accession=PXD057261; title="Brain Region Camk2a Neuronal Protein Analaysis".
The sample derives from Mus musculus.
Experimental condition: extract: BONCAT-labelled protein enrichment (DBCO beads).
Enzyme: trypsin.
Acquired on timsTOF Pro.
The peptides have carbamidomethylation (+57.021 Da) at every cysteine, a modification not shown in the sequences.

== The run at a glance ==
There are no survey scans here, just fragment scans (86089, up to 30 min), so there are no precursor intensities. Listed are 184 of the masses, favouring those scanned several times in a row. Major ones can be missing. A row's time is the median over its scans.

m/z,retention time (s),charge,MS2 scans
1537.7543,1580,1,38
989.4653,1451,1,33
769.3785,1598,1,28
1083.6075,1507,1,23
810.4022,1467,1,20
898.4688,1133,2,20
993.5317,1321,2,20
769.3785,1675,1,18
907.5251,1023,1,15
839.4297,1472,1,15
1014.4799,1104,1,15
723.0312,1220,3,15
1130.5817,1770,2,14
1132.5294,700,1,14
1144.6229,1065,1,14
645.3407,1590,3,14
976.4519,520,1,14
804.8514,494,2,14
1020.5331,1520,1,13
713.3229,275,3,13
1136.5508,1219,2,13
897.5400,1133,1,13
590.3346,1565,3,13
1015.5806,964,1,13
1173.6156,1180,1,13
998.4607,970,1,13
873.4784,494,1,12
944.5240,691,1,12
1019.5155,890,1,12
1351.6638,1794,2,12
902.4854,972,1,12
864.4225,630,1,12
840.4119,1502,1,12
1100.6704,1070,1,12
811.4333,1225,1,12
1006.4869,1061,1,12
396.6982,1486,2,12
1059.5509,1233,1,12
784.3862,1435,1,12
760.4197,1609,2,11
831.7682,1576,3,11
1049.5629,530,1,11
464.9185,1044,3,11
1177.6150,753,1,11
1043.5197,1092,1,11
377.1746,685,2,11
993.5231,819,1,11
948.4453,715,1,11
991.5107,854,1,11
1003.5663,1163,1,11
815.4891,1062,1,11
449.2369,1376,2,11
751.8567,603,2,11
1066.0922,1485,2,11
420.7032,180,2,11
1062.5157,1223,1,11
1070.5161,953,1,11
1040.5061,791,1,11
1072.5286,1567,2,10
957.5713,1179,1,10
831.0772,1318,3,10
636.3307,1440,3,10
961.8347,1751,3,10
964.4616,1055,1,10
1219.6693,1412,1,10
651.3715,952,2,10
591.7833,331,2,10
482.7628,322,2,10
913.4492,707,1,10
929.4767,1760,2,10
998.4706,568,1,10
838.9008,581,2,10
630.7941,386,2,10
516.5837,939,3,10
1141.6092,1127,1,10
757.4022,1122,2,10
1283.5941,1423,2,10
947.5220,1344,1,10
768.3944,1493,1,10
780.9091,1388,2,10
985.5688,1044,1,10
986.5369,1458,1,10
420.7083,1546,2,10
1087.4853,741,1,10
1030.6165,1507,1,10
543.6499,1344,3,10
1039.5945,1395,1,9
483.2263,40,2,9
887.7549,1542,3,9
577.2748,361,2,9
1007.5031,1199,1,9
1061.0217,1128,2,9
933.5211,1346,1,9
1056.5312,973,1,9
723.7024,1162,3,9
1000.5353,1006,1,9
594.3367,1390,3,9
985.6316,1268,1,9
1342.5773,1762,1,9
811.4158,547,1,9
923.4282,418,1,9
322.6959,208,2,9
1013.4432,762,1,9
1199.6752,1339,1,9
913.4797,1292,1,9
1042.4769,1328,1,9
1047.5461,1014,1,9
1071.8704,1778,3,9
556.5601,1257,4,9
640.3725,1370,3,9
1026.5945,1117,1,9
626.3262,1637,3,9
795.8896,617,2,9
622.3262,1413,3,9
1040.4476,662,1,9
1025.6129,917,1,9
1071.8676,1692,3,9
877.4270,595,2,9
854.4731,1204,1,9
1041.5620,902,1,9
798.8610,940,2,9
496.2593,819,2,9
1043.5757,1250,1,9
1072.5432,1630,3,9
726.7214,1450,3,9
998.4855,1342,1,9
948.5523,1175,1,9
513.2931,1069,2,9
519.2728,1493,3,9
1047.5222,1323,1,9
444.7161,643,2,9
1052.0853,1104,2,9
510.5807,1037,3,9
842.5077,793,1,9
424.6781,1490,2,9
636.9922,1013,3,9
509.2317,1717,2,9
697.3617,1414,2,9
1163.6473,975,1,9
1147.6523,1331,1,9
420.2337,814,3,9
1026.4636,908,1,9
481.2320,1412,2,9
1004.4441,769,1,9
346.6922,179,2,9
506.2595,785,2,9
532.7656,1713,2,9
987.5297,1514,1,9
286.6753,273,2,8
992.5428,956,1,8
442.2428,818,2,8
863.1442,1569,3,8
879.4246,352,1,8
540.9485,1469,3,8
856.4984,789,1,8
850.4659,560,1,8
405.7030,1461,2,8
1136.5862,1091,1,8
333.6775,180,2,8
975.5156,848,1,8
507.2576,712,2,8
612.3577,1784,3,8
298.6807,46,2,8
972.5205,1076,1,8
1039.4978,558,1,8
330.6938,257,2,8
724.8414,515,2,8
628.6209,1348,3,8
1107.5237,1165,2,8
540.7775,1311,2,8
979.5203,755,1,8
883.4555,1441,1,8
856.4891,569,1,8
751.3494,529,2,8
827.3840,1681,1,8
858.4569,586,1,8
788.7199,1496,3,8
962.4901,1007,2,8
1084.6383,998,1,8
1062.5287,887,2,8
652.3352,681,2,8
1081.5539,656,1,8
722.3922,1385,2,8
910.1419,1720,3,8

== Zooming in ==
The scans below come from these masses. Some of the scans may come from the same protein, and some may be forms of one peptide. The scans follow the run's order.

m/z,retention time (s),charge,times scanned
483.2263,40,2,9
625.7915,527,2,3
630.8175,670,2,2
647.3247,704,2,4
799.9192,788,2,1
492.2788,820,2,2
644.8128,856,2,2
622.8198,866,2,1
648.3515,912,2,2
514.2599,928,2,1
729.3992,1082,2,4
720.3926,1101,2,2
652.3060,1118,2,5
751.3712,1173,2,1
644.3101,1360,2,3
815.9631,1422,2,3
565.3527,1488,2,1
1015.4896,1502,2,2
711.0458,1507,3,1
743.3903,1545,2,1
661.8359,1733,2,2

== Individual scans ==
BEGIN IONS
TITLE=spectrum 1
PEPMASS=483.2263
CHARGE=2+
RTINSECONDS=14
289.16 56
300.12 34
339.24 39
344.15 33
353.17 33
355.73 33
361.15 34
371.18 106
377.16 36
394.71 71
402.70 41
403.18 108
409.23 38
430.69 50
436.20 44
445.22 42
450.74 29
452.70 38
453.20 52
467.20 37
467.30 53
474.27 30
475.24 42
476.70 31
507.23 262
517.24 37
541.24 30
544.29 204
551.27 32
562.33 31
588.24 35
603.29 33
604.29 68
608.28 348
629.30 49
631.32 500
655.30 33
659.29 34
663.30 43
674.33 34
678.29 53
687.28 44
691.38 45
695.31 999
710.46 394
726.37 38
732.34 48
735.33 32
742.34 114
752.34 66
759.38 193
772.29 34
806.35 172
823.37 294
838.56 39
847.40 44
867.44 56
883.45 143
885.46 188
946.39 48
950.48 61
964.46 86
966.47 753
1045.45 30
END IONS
Interpretation: AAQSTAM(ox)NR [0.99]
From: Vesicle-fusing ATPase (Nsf, P46460)
Matched peaks:
y2: 289.16
y3: 436.20
y4: 507.23
y5: 608.28
y6: 695.31
y7: 823.37
y5-64: 544.29
y6-64: 631.32
y6-17: 678.29
y7-64: 759.38
y7-17: 806.35
y7-18^2: 403.18
b7-18: 659.29

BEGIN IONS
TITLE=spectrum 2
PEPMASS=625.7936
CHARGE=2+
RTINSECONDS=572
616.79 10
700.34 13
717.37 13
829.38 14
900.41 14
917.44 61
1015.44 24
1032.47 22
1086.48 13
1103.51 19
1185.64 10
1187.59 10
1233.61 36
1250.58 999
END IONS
Interpretation: FADAEEEQRR [0.90]
From: Vesicle-fusing ATPase (Nsf, P46460)
Matched peaks:
y5: 717.37
y7: 917.44
y8: 1032.47
y9: 1103.51
y5-17: 700.34
y6-17: 829.38
y7-17: 900.41
y8-17: 1015.44
y9-17: 1086.48
precursor-18^2: 616.79
precursor: 1250.58

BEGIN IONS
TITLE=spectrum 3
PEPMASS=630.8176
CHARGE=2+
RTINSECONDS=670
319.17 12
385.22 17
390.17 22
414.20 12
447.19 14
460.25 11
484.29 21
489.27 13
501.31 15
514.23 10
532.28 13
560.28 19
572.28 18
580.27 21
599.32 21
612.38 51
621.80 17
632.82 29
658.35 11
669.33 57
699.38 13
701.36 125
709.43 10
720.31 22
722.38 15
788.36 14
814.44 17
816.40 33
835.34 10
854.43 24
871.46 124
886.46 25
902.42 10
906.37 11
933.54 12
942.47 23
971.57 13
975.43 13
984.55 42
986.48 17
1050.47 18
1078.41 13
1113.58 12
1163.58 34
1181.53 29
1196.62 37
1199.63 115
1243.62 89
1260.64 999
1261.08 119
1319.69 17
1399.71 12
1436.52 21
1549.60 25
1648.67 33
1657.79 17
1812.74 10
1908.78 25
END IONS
Interpretation: M(ox)EIGLPDEKGR [0.99]
From: Vesicle-fusing ATPase (Nsf, P46460)
Matched peaks:
y4: 489.27
y6: 701.36
y7: 814.44
y8: 871.46
y9: 984.55
y10: 1113.58
b3: 390.17
b4: 447.19
b5: 560.28
y8-17: 854.43
a5: 532.28
precursor-18^2: 621.80

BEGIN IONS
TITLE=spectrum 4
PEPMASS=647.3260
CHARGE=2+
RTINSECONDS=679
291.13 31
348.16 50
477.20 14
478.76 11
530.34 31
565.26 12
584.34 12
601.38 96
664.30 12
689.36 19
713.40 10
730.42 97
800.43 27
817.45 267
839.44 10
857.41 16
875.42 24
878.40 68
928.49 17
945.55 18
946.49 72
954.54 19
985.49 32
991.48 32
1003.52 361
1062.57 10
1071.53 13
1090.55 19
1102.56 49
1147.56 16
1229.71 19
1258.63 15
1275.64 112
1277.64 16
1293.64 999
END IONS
Interpretation: (fo)-YVGESEANIRK [0.90]
From: Vesicle-fusing ATPase (Nsf, P46460)
Matched peaks:
y4: 530.34
y5: 601.38
y6: 730.42
y7: 817.45
y8: 946.49
y9: 1003.52
b2: 291.13
b3: 348.16
b4: 477.20
y6-17: 713.40
y7-17: 800.43
y8-18: 928.49
precursor: 1293.64

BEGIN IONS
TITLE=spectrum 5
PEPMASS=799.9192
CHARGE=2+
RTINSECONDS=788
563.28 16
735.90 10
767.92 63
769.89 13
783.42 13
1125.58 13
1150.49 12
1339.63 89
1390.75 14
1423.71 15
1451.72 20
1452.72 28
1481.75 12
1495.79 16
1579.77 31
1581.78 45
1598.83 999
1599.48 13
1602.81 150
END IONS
Interpretation: M(ox)RGHQLLSADVDIK [0.60]
From: Vesicle-fusing ATPase (Nsf, P46460), if the peptide is right
Matched peaks:
b10^2: 563.28
b12: 1339.63
b13: 1452.72
precursor-64^2: 767.92
precursor: 1598.83

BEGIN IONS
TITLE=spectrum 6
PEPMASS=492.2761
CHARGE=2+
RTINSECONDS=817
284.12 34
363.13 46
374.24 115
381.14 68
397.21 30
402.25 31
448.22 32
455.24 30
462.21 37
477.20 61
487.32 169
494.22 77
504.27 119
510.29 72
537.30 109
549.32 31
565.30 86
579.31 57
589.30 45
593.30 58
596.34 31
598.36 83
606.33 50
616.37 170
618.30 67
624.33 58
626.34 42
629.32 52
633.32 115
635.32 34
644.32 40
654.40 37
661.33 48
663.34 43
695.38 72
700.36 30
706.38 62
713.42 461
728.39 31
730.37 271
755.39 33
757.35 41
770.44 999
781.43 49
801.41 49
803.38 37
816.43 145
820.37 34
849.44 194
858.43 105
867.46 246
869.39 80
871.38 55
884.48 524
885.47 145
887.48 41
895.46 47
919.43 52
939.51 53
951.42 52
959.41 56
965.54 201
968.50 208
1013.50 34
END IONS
Interpretation: VNGPEILNK [0.99]
From: Vesicle-fusing ATPase (Nsf, P46460)
Matched peaks:
y3: 374.24
y4: 487.32
y5: 616.37
y6: 713.42
y7: 770.44
y8: 884.48
y5-18: 598.36
y8-17: 867.46
b6-17: 593.30
b7-17: 706.38
int(GPE): 284.12
int(GPEI): 397.21

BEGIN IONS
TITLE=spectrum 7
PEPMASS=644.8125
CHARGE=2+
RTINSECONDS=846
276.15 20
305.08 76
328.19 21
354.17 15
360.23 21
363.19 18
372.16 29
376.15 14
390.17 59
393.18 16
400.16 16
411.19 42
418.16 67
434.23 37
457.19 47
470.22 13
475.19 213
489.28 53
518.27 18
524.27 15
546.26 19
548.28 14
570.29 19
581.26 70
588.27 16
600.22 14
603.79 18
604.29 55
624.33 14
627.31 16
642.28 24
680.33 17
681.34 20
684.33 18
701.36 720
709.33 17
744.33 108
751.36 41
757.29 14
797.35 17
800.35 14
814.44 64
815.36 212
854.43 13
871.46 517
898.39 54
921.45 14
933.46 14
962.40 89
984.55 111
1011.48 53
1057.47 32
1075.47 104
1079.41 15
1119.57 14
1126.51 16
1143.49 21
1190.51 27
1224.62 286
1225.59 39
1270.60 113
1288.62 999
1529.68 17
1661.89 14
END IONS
Against scan 3, the neutral mass is about 27.99 Da heavier. Recurring here: that scan's y4, y6, y7, y8 and y9. Shifted by that mass: that scan's b3 to 418.16, b4 to 475.19, b5 to 588.27.
Interpretation: (fo)-M(ox)EIGLPDEKGR [0.80]
From: Vesicle-fusing ATPase (Nsf, P46460), if the peptide is right
Matched peaks:
y3: 360.23
y4: 489.28
y6: 701.36
y7: 814.44
y8: 871.46
y9: 984.55
b2: 305.08
b3: 418.16
b4: 475.19
b5: 588.27
b7: 800.35
y6-17: 684.33
y8-17: 854.43
b3-64: 354.17
b3-18: 400.16
b4-64: 411.19
b5-64: 524.27
a3: 390.17
precursor: 1288.62

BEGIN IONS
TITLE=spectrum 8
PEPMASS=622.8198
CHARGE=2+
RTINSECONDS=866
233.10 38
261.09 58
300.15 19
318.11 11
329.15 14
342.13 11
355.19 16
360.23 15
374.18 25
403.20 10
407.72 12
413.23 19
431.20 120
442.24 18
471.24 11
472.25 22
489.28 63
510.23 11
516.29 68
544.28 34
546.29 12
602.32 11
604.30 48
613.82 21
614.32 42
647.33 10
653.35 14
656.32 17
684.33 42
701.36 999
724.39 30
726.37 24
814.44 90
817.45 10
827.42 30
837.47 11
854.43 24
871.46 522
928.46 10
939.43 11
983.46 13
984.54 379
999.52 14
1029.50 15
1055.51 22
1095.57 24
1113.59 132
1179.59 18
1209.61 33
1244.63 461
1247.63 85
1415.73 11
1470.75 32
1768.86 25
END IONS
Against scan 3, the neutral mass is about 16.00 Da lighter. The peaks in common include scan 3's y4, y6, y7, y8, y9 and y10. Shifted by that mass: scan 3's b3 to 374.18, b4 to 431.20, b5 to 544.28.
Interpretation: MEIGLPDEKGR [0.99]
From: Vesicle-fusing ATPase (Nsf, P46460)
Matched peaks:
y3: 360.23
y4: 489.28
y5: 604.30
y6: 701.36
y7: 814.44
y7^2: 407.72
y8: 871.46
y9: 984.54
y10: 1113.59
b2: 261.09
b3: 374.18
b4: 431.20
b5: 544.28
y4-17: 472.25
y6-17: 684.33
y8-17: 854.43
y10-18: 1095.57
a2: 233.10
a4: 403.20
a5: 516.29
precursor-18^2: 613.82
precursor: 1244.63
int(EIG): 300.15
int(PDE): 342.13

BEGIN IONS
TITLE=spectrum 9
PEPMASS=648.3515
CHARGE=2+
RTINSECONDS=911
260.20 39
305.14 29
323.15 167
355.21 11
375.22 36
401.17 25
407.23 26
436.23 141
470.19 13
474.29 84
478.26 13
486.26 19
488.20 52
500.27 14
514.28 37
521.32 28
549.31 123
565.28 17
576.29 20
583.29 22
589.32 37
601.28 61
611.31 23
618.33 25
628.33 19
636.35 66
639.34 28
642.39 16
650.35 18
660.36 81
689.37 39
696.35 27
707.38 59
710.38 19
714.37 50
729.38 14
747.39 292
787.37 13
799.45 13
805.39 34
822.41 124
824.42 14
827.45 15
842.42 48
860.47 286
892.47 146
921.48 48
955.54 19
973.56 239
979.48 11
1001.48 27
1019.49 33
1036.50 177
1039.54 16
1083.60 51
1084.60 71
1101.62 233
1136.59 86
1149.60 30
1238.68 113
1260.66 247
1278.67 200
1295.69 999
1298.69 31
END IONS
Interpretation: GHQLLSADVDIK [0.99]
From: Vesicle-fusing ATPase (Nsf, P46460)
Matched peaks:
y2: 260.20
y3: 375.22
y4: 474.29
y5: 589.32
y6: 660.36
y7: 747.39
y8: 860.47
y9: 973.56
y10: 1101.62
y11: 1238.68
b3: 323.15
b4: 436.23
b5: 549.31
b6: 636.35
b7: 707.38
b8: 822.41
b9: 921.48
b10: 1036.50
b11: 1149.60
y7-18: 729.38
y9-18: 955.54
y10-18: 1083.60
y10-17: 1084.60
b3-18: 305.14
b6-18: 618.33
b7-18: 689.37
b8-17: 805.39
b10-17: 1019.49
a5: 521.32
precursor-18^2: 639.34
precursor: 1295.69
int(ADVD): 401.17

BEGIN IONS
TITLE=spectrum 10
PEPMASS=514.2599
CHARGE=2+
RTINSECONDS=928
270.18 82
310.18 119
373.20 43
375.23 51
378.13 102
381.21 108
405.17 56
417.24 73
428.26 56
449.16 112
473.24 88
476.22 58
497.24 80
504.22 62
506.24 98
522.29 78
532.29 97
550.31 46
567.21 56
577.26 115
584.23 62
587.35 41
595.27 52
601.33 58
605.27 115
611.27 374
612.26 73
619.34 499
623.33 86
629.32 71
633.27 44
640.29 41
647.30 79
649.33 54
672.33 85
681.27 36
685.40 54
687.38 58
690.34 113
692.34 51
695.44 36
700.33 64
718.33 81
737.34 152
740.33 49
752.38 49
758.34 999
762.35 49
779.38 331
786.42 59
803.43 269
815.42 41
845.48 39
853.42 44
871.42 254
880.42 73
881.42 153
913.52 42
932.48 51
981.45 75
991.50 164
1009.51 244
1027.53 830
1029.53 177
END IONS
Interpretation: (fo)-KIFDDAYK [0.60]; alternatively K(fo)IFDDAYK [0.25]
Same sequence; the site is what is uncertain.
From: Vesicle-fusing ATPase (Nsf, P46460)
Matched peaks for the leading candidate:
y2: 310.18
y3: 381.21
y5: 611.27
y6: 758.34
y7: 871.42
b2: 270.18
b3: 417.24
b5: 647.30
y6-18: 740.33
y7-18: 853.42
b6-18: 700.33
int(FDD): 378.13
int(FDDA): 449.16

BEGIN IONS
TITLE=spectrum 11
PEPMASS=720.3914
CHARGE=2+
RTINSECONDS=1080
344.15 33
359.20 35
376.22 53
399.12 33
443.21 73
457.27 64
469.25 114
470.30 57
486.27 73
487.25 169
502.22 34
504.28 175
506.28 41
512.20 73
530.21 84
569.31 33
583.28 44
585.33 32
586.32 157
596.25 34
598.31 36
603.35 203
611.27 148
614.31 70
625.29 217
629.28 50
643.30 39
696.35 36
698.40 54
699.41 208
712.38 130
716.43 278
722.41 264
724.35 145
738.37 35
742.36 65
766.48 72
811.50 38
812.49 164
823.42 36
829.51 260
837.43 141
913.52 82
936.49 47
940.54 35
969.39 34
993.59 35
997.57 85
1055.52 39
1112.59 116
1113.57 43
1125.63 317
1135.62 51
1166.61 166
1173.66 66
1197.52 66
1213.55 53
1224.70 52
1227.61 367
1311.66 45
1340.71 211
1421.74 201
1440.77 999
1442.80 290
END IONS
Interpretation: VLDDGE(-h2o)LLVQQTK [0.85]
From: Vesicle-fusing ATPase (Nsf, P46460)
Matched peaks:
y3: 376.22
y4: 504.28
y5: 603.35
y6: 716.43
y7: 829.51
y8: 940.54
y9: 997.57
y10: 1112.59
y11: 1227.61
y11^2: 614.31
y12: 1340.71
b4: 443.21
b6: 611.27
b7: 724.35
b8: 837.43
b9: 936.49
y3-17: 359.20
y4-18: 486.27
y4-17: 487.25
y5-18: 585.33
y5-17: 586.32
y6-17: 699.41
y7-18: 811.50
y7-17: 812.49
a7: 696.35
int(DDGE(-h2o)): 399.12

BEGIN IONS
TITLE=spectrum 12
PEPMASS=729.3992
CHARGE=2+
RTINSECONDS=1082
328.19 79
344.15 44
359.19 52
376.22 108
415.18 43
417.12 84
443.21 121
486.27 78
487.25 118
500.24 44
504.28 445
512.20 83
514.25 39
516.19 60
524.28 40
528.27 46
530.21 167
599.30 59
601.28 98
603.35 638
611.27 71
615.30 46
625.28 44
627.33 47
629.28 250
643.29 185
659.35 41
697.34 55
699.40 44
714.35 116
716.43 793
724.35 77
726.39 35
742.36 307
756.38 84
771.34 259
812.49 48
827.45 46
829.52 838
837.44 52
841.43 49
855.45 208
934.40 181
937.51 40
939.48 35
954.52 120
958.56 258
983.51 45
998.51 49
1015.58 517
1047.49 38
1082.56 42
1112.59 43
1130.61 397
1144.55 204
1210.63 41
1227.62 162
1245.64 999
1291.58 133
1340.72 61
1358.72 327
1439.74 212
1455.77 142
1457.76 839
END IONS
Compared with scan 11, the neutral mass is about 18.02 Da heavier. Shared peaks include that scan's b4, y3, y4, y5, y6 and y7. Shifted by that mass: that scan's b6 to 629.28, b7 to 742.36, b8 to 855.45, b9 to 954.52, y8 to 958.56.
Interpretation: VLDDGELLVQQTK [0.99]
From: Vesicle-fusing ATPase (Nsf, P46460)
Matched peaks:
y3: 376.22
y4: 504.28
y5: 603.35
y6: 716.43
y7: 829.52
y8: 958.56
y9: 1015.58
y10: 1130.61
y11: 1245.64
y12: 1358.72
b3: 328.19
b4: 443.21
b5: 500.24
b6: 629.28
b7: 742.36
b8: 855.45
b9: 954.52
b11: 1210.63
y3-17: 359.19
y4-18: 486.27
y4-17: 487.25
y6-17: 699.40
y7-17: 812.49
y10-18: 1112.59
y11-18: 1227.62
b6-18: 611.27
b7-18: 724.35
b8-18: 837.44
a6: 601.28
a8: 827.45
int(LDD): 344.15
int(DGEL): 415.18
int(DDGE): 417.12
Probable second peptide in the scan: AGAGGPLYGDGYGFR/2 at m/z 729.35, with b7 524.28, y5 599.30, y7 771.34, y8 934.40, y9 1047.49, y10 1144.55

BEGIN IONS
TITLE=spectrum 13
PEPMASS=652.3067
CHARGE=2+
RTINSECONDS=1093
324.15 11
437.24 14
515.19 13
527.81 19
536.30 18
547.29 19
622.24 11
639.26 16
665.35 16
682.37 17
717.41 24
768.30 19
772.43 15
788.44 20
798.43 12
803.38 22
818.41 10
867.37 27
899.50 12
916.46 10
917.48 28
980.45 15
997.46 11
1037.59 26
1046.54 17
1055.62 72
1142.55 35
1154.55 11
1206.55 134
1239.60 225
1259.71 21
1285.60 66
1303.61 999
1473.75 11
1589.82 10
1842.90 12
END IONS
Interpretation: PPEIVEQM(ox)GCK [0.90]
From: Vesicle-fusing ATPase (Nsf, P46460)
Matched peaks:
y5: 639.26
y6: 768.30
y7: 867.37
y8: 980.45
y10: 1206.55
b3: 324.15
b4: 437.24
b5: 536.30
b6: 665.35
b9: 997.46
y5-17: 622.24
y7-64: 803.38
y10-64: 1142.55

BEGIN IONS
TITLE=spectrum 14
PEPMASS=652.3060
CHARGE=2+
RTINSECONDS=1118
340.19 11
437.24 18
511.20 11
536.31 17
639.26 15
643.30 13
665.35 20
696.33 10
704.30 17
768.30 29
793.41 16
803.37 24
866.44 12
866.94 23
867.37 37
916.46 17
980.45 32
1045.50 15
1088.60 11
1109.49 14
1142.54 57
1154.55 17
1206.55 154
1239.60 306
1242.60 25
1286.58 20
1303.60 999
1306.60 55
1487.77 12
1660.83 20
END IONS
Same precursor as scan 13 and at about the same time. Shared peaks include scan 13's b4, b5, b6, y5, y6, y7, y8 and y10.
Interpretation: PPEIVEQM(ox)GCK [0.99]
From: Vesicle-fusing ATPase (Nsf, P46460)
Matched peaks:
y4: 511.20
y5: 639.26
y6: 768.30
y7: 867.37
y8: 980.45
y9: 1109.49
y10: 1206.55
b4: 437.24
b5: 536.31
b6: 665.35
b7: 793.41
y6-64: 704.30
y7-64: 803.37
y8-64: 916.46
y9-64: 1045.50
precursor-18^2: 643.30
precursor: 1303.60

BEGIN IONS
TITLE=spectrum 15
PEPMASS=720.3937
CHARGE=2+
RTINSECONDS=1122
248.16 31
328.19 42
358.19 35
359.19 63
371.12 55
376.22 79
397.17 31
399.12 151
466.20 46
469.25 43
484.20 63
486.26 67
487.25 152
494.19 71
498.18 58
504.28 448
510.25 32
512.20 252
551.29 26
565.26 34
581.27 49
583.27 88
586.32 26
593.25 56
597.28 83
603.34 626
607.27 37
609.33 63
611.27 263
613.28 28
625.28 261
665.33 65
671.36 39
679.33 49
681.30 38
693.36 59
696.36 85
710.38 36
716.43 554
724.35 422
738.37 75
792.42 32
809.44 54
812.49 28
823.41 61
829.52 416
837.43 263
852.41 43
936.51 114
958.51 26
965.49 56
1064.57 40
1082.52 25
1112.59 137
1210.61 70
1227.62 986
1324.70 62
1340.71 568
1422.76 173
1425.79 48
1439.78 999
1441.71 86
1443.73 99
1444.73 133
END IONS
Same precursor as scan 11. A modification may sit on another residue here, which would move the fragments between the two sites. Recurring here: that scan's y3, y4, y5, y6, y7, y10, y11 and y12.
Interpretation: VLDD(-h2o)GELLVQQTK [0.65]; alternatively VLDDGE(-h2o)LLVQQTK [0.25]
Same sequence; the site is what is uncertain.
From: Vesicle-fusing ATPase (Nsf, P46460)
Matched peaks for the leading candidate:
y2: 248.16
y3: 376.22
y4: 504.28
y5: 603.34
y6: 716.43
y7: 829.52
y10: 1112.59
y11: 1227.62
y12: 1340.71
b3: 328.19
b6: 611.27
b7: 724.35
b8: 837.43
b9: 936.51
b10: 1064.57
y3-17: 359.19
y4-18: 486.26
y4-17: 487.25
y5-17: 586.32
y7-17: 812.49
b6-18: 593.25
a6: 583.27
a7: 696.36
a8: 809.44
precursor: 1439.78
int(D(-h2o)GEL): 397.17
int(DD(-h2o)GE): 399.12

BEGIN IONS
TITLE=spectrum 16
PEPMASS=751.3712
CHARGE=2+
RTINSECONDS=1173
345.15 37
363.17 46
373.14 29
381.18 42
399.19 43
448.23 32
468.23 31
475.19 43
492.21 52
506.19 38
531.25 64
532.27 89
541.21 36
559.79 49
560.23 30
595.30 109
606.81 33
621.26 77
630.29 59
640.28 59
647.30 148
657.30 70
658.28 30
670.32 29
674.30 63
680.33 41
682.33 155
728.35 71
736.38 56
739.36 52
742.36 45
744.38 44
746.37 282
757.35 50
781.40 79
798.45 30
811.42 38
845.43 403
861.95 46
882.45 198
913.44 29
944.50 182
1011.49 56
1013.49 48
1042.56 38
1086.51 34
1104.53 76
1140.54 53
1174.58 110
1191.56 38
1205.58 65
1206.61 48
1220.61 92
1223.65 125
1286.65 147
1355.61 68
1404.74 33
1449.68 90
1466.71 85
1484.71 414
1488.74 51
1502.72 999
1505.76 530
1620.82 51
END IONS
Interpretation: SQLS(-h2o)CVVVDDIER [0.75]; alternatively S(-h2o)QLSCVVVDDIER [0.05]
Same sequence; the site is what is uncertain.
From: Vesicle-fusing ATPase (Nsf, P46460)
Matched peaks for the leading candidate:
y4: 532.27
y5: 647.30
y6: 746.37
y7: 845.43
y8: 944.50
y9: 1104.53
y11: 1286.65
b6: 657.30
y6-18: 728.35
b4-17: 381.18
b5-17: 541.21
b6-17: 640.28
precursor-18^2: 742.36

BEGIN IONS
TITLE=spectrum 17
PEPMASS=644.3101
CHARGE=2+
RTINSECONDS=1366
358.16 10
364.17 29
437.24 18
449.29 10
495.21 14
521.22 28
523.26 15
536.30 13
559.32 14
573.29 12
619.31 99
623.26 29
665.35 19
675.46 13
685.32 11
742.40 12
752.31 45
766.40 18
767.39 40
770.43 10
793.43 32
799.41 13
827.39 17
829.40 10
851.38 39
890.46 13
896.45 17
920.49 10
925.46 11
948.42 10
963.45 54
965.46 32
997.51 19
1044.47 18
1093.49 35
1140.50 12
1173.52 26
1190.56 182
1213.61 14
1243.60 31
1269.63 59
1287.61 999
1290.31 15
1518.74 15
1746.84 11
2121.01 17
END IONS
Relative to scan 14, this peptide measures about 15.99 Da lighter. Recurring here: scan 14's b4, b5 and b6. Moved by the same mass: that scan's y4 to 495.21, y5 to 623.26, y6 to 752.31, y7 to 851.38, y9 to 1093.49.
Interpretation: PPEIVEQMGCK [0.99]
From: Vesicle-fusing ATPase (Nsf, P46460)
Matched peaks:
y3: 364.17
y4: 495.21
y5: 623.26
y6: 752.31
y7: 851.38
y9: 1093.49
y10: 1190.56
b4: 437.24
b5: 536.30
b6: 665.35
y10-17: 1173.52
b9-18: 963.45
precursor: 1287.61

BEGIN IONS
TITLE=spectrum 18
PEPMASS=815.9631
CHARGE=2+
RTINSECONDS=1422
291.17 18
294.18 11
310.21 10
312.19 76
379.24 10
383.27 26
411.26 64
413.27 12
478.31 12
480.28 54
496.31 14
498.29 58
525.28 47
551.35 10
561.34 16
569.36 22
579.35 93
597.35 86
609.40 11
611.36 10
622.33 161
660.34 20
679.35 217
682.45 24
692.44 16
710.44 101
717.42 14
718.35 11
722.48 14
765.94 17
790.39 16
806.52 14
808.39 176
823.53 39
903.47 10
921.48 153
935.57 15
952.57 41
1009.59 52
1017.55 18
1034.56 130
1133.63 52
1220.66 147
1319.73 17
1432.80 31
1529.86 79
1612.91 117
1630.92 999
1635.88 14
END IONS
Interpretation: TPLVSVLLEGPPHSGK [0.99]
From: Vesicle-fusing ATPase (Nsf, P46460)
Matched peaks:
y3: 291.17
y5: 525.28
y6: 622.33
y7: 679.35
y8: 808.39
y9: 921.48
y10: 1034.56
y11: 1133.63
y12: 1220.66
y13: 1319.73
y14: 1432.80
y15: 1529.86
b3: 312.19
b4: 411.26
b5: 498.29
b6: 597.35
b7: 710.44
b8: 823.53
b9: 952.57
b10: 1009.59
y8-18: 790.39
y9-18: 903.47
b3-18: 294.18
b5-18: 480.28
b6-18: 579.35
b7-18: 692.44
a4: 383.27
a6: 569.36
a7: 682.45
precursor: 1630.92
int(PLV): 310.21
int(PLVSV): 496.31
int(PLVSVL): 609.40

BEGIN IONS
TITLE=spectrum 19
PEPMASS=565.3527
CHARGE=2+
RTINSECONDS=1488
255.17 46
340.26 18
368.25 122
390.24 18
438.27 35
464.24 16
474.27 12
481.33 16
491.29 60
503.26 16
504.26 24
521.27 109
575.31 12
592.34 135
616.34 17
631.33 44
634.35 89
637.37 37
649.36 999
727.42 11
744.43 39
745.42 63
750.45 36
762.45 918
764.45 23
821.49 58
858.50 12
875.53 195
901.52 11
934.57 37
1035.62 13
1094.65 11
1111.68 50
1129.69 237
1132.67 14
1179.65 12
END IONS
Interpretation: (fo)-LLIIGTTSRK [0.85]
From: Vesicle-fusing ATPase (Nsf, P46460)
Matched peaks:
y3: 390.24
y4: 491.29
y5: 592.34
y6: 649.36
y7: 762.45
y8: 875.53
y8^2: 438.27
b2: 255.17
b3: 368.25
b4: 481.33
y4-17: 474.27
y5-17: 575.31
y7-18: 744.43
y7-17: 745.42
y8-17: 858.50
a3: 340.26
precursor: 1129.69

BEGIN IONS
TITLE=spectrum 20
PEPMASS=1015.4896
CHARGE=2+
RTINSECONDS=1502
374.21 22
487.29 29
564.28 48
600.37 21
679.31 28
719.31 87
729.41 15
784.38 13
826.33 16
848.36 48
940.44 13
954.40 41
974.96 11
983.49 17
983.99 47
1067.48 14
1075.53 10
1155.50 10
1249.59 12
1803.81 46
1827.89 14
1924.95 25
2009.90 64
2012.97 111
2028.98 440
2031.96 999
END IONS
Interpretation: LLM(ox)LIEM(diox)SLQMDPEYR [0.30]; alternatively LLM(ox)LIEMSLQM(diox)DPEYR [0.05]
Same sequence; the site is what is uncertain.
From: Vesicle-fusing ATPase (Nsf, P46460), if the peptide is right
Matched peaks for the leading candidate:
y4: 564.28
y5: 679.31
y14: 1803.81
b3: 374.21
b4: 487.29
b5: 600.37
b6: 729.41
precursor-64^2: 983.49

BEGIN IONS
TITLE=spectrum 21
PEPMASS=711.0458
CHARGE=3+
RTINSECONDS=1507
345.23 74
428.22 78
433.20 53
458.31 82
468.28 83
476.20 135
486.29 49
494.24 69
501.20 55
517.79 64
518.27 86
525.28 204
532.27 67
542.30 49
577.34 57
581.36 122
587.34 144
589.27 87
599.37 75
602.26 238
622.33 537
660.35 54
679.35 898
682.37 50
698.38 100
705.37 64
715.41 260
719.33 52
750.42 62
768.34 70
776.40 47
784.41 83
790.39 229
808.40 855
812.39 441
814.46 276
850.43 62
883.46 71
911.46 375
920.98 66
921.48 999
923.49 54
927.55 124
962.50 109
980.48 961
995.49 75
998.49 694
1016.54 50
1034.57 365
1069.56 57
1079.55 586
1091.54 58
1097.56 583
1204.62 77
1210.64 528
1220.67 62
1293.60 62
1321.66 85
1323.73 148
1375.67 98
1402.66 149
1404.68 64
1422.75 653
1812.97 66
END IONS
Compared with scan 18, the neutral mass is about 500.20 Da heavier. The peaks in common include that scan's y5, y6, y7, y8, y9, y10 and y12. Moved by the same mass: that scan's b3 to 812.39 (b7 here), b4 to 911.46 (b8 here), b5 to 998.49 (b9 here), b6 to 1097.56 (b10 here), b7 to 1210.64 (b11 here).
Interpretation: (fo)-NSDRTPLVSVLLEGPPHSGK [0.70]; alternatively NS(fo)DRTPLVSVLLEGPPHSGK [0.05]
Same sequence; the site is what is uncertain.
From: Vesicle-fusing ATPase (Nsf, P46460), if the peptide is right
Matched peaks for the leading candidate:
y5: 525.28
y6: 622.33
y7: 679.35
y8: 808.40
y9: 921.48
y10: 1034.57
y10^2: 517.79
y12: 1220.67
b4: 501.20
b5: 602.26
b7: 812.39
b8: 911.46
b9: 998.49
b10: 1097.56
b11: 1210.64
b12: 1323.73
b17^2: 920.98
y8-18: 790.39
b9-18: 980.48
b10-18: 1079.55
a10: 1069.56
precursor-17^3: 705.37

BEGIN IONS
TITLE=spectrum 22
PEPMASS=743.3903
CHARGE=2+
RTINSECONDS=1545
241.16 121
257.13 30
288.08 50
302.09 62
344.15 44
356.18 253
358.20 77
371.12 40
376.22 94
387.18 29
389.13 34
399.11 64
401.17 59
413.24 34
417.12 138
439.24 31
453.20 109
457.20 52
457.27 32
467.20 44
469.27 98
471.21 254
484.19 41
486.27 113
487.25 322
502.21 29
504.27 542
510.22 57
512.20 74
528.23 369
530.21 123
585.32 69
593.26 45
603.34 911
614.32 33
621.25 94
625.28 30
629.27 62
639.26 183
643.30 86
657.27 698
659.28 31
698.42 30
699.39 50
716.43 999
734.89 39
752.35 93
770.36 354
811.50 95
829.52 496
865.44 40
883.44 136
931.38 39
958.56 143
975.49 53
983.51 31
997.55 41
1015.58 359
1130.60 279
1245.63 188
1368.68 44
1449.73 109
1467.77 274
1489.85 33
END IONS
Relative to scan 12, this peptide measures about 27.98 Da heavier. Shared peaks include scan 12's y4, y5, y6, y7, y8, y9, y10 and y11. Shifted by that mass: that scan's b4 to 471.21, b5 to 528.23, b6 to 657.27, b7 to 770.36, b8 to 883.44.
Interpretation: (fo)-VLDDGELLVQQTK [0.90]
From: Vesicle-fusing ATPase (Nsf, P46460)
Matched peaks:
y3: 376.22
y4: 504.27
y5: 603.34
y6: 716.43
y7: 829.52
y8: 958.56
y9: 1015.58
y10: 1130.60
y11: 1245.63
b2: 241.16
b3: 356.18
b4: 471.21
b5: 528.23
b6: 657.27
b7: 770.36
b8: 883.44
y3-18: 358.20
y4-18: 486.27
y4-17: 487.25
y6-18: 698.42
y6-17: 699.39
y7-18: 811.50
y9-18: 997.55
y11-18^2: 614.32
b4-18: 453.20
b5-18: 510.22
b6-18: 639.26
b7-18: 752.35
b8-18: 865.44
a6: 629.27
int(LDD): 344.15
int(GELL): 413.24
int(DDGE): 417.12

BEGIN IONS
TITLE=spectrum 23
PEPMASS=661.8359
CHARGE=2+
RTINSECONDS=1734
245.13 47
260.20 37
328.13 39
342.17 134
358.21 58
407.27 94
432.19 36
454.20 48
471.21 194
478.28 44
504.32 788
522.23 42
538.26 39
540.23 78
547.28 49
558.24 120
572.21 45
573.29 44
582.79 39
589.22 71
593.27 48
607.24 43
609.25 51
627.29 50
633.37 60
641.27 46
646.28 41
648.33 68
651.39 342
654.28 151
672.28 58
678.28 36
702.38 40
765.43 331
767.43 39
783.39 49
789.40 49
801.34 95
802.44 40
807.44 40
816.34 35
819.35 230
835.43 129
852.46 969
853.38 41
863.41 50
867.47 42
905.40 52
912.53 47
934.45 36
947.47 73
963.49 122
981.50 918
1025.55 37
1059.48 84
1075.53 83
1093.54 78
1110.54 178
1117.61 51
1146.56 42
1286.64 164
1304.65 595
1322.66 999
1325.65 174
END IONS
Interpretation: (fo)-IAEESNFPFIK [0.90]
From: Vesicle-fusing ATPase (Nsf, P46460)
Matched peaks:
y2: 260.20
y3: 407.27
y4: 504.32
y5: 651.39
y6: 765.43
y7: 852.46
y8: 981.50
y9: 1110.54
b3: 342.17
b4: 471.21
b5: 558.24
b6: 672.28
b7: 819.35
y7-17: 835.43
y8-18: 963.49
b5-18: 540.23
b6-18: 654.28
b7-18: 801.34
precursor: 1322.66
int(FP): 245.13
int(PFI): 358.21

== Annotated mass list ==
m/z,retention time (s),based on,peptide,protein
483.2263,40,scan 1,AAQSTAM(ox)NR,Nsf
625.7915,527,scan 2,FADAEEEQRR,Nsf
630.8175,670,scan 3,M(ox)EIGLPDEKGR,Nsf
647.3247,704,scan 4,(fo)-YVGESEANIRK,Nsf
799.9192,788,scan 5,M(ox)RGHQLLSADVDIK (uncertain),"Nsf, if the peptide is right"
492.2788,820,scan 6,VNGPEILNK,Nsf
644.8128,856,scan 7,(fo)-M(ox)EIGLPDEKGR (uncertain),"Nsf, if the peptide is right"
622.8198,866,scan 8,MEIGLPDEKGR,Nsf
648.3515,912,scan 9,GHQLLSADVDIK,Nsf
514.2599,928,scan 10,(fo)-KIFDDAYK (site uncertain),Nsf
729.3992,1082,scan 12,VLDDGELLVQQTK,Nsf
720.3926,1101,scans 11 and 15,VLDDGE(-h2o)LLVQQTK,Nsf
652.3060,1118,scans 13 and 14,PPEIVEQM(ox)GCK,Nsf
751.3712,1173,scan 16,SQLS(-h2o)CVVVDDIER (site uncertain),Nsf
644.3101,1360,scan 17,PPEIVEQMGCK,Nsf
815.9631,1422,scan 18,TPLVSVLLEGPPHSGK,Nsf
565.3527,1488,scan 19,(fo)-LLIIGTTSRK,Nsf
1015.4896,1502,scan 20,LLM(ox)LIEM(diox)SLQMDPEYR (only a guess),"Nsf, if the peptide is right"
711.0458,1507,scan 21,(fo)-NSDRTPLVSVLLEGPPHSGK (uncertain),"Nsf, if the peptide is right"
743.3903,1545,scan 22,(fo)-VLDDGELLVQQTK,Nsf
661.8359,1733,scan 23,(fo)-IAEESNFPFIK,Nsf

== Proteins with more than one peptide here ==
- Scans 1, 2, 3, 4, 6, 8, 9, 10, 11, 12, 13, 14, 15, 16, 17, 18, 19, 22 and 23: 13 peptides of Vesicle-fusing ATPase (Nsf, P46460). These scans cover residues 241-251, 285-304, 306-315, 393-403, 416-427, 447-455, 517-529, 534-549, 556-566, 587-607 and 640-649 of its 744 residues. Scans 5, 7, 20 and 21 may belong here too.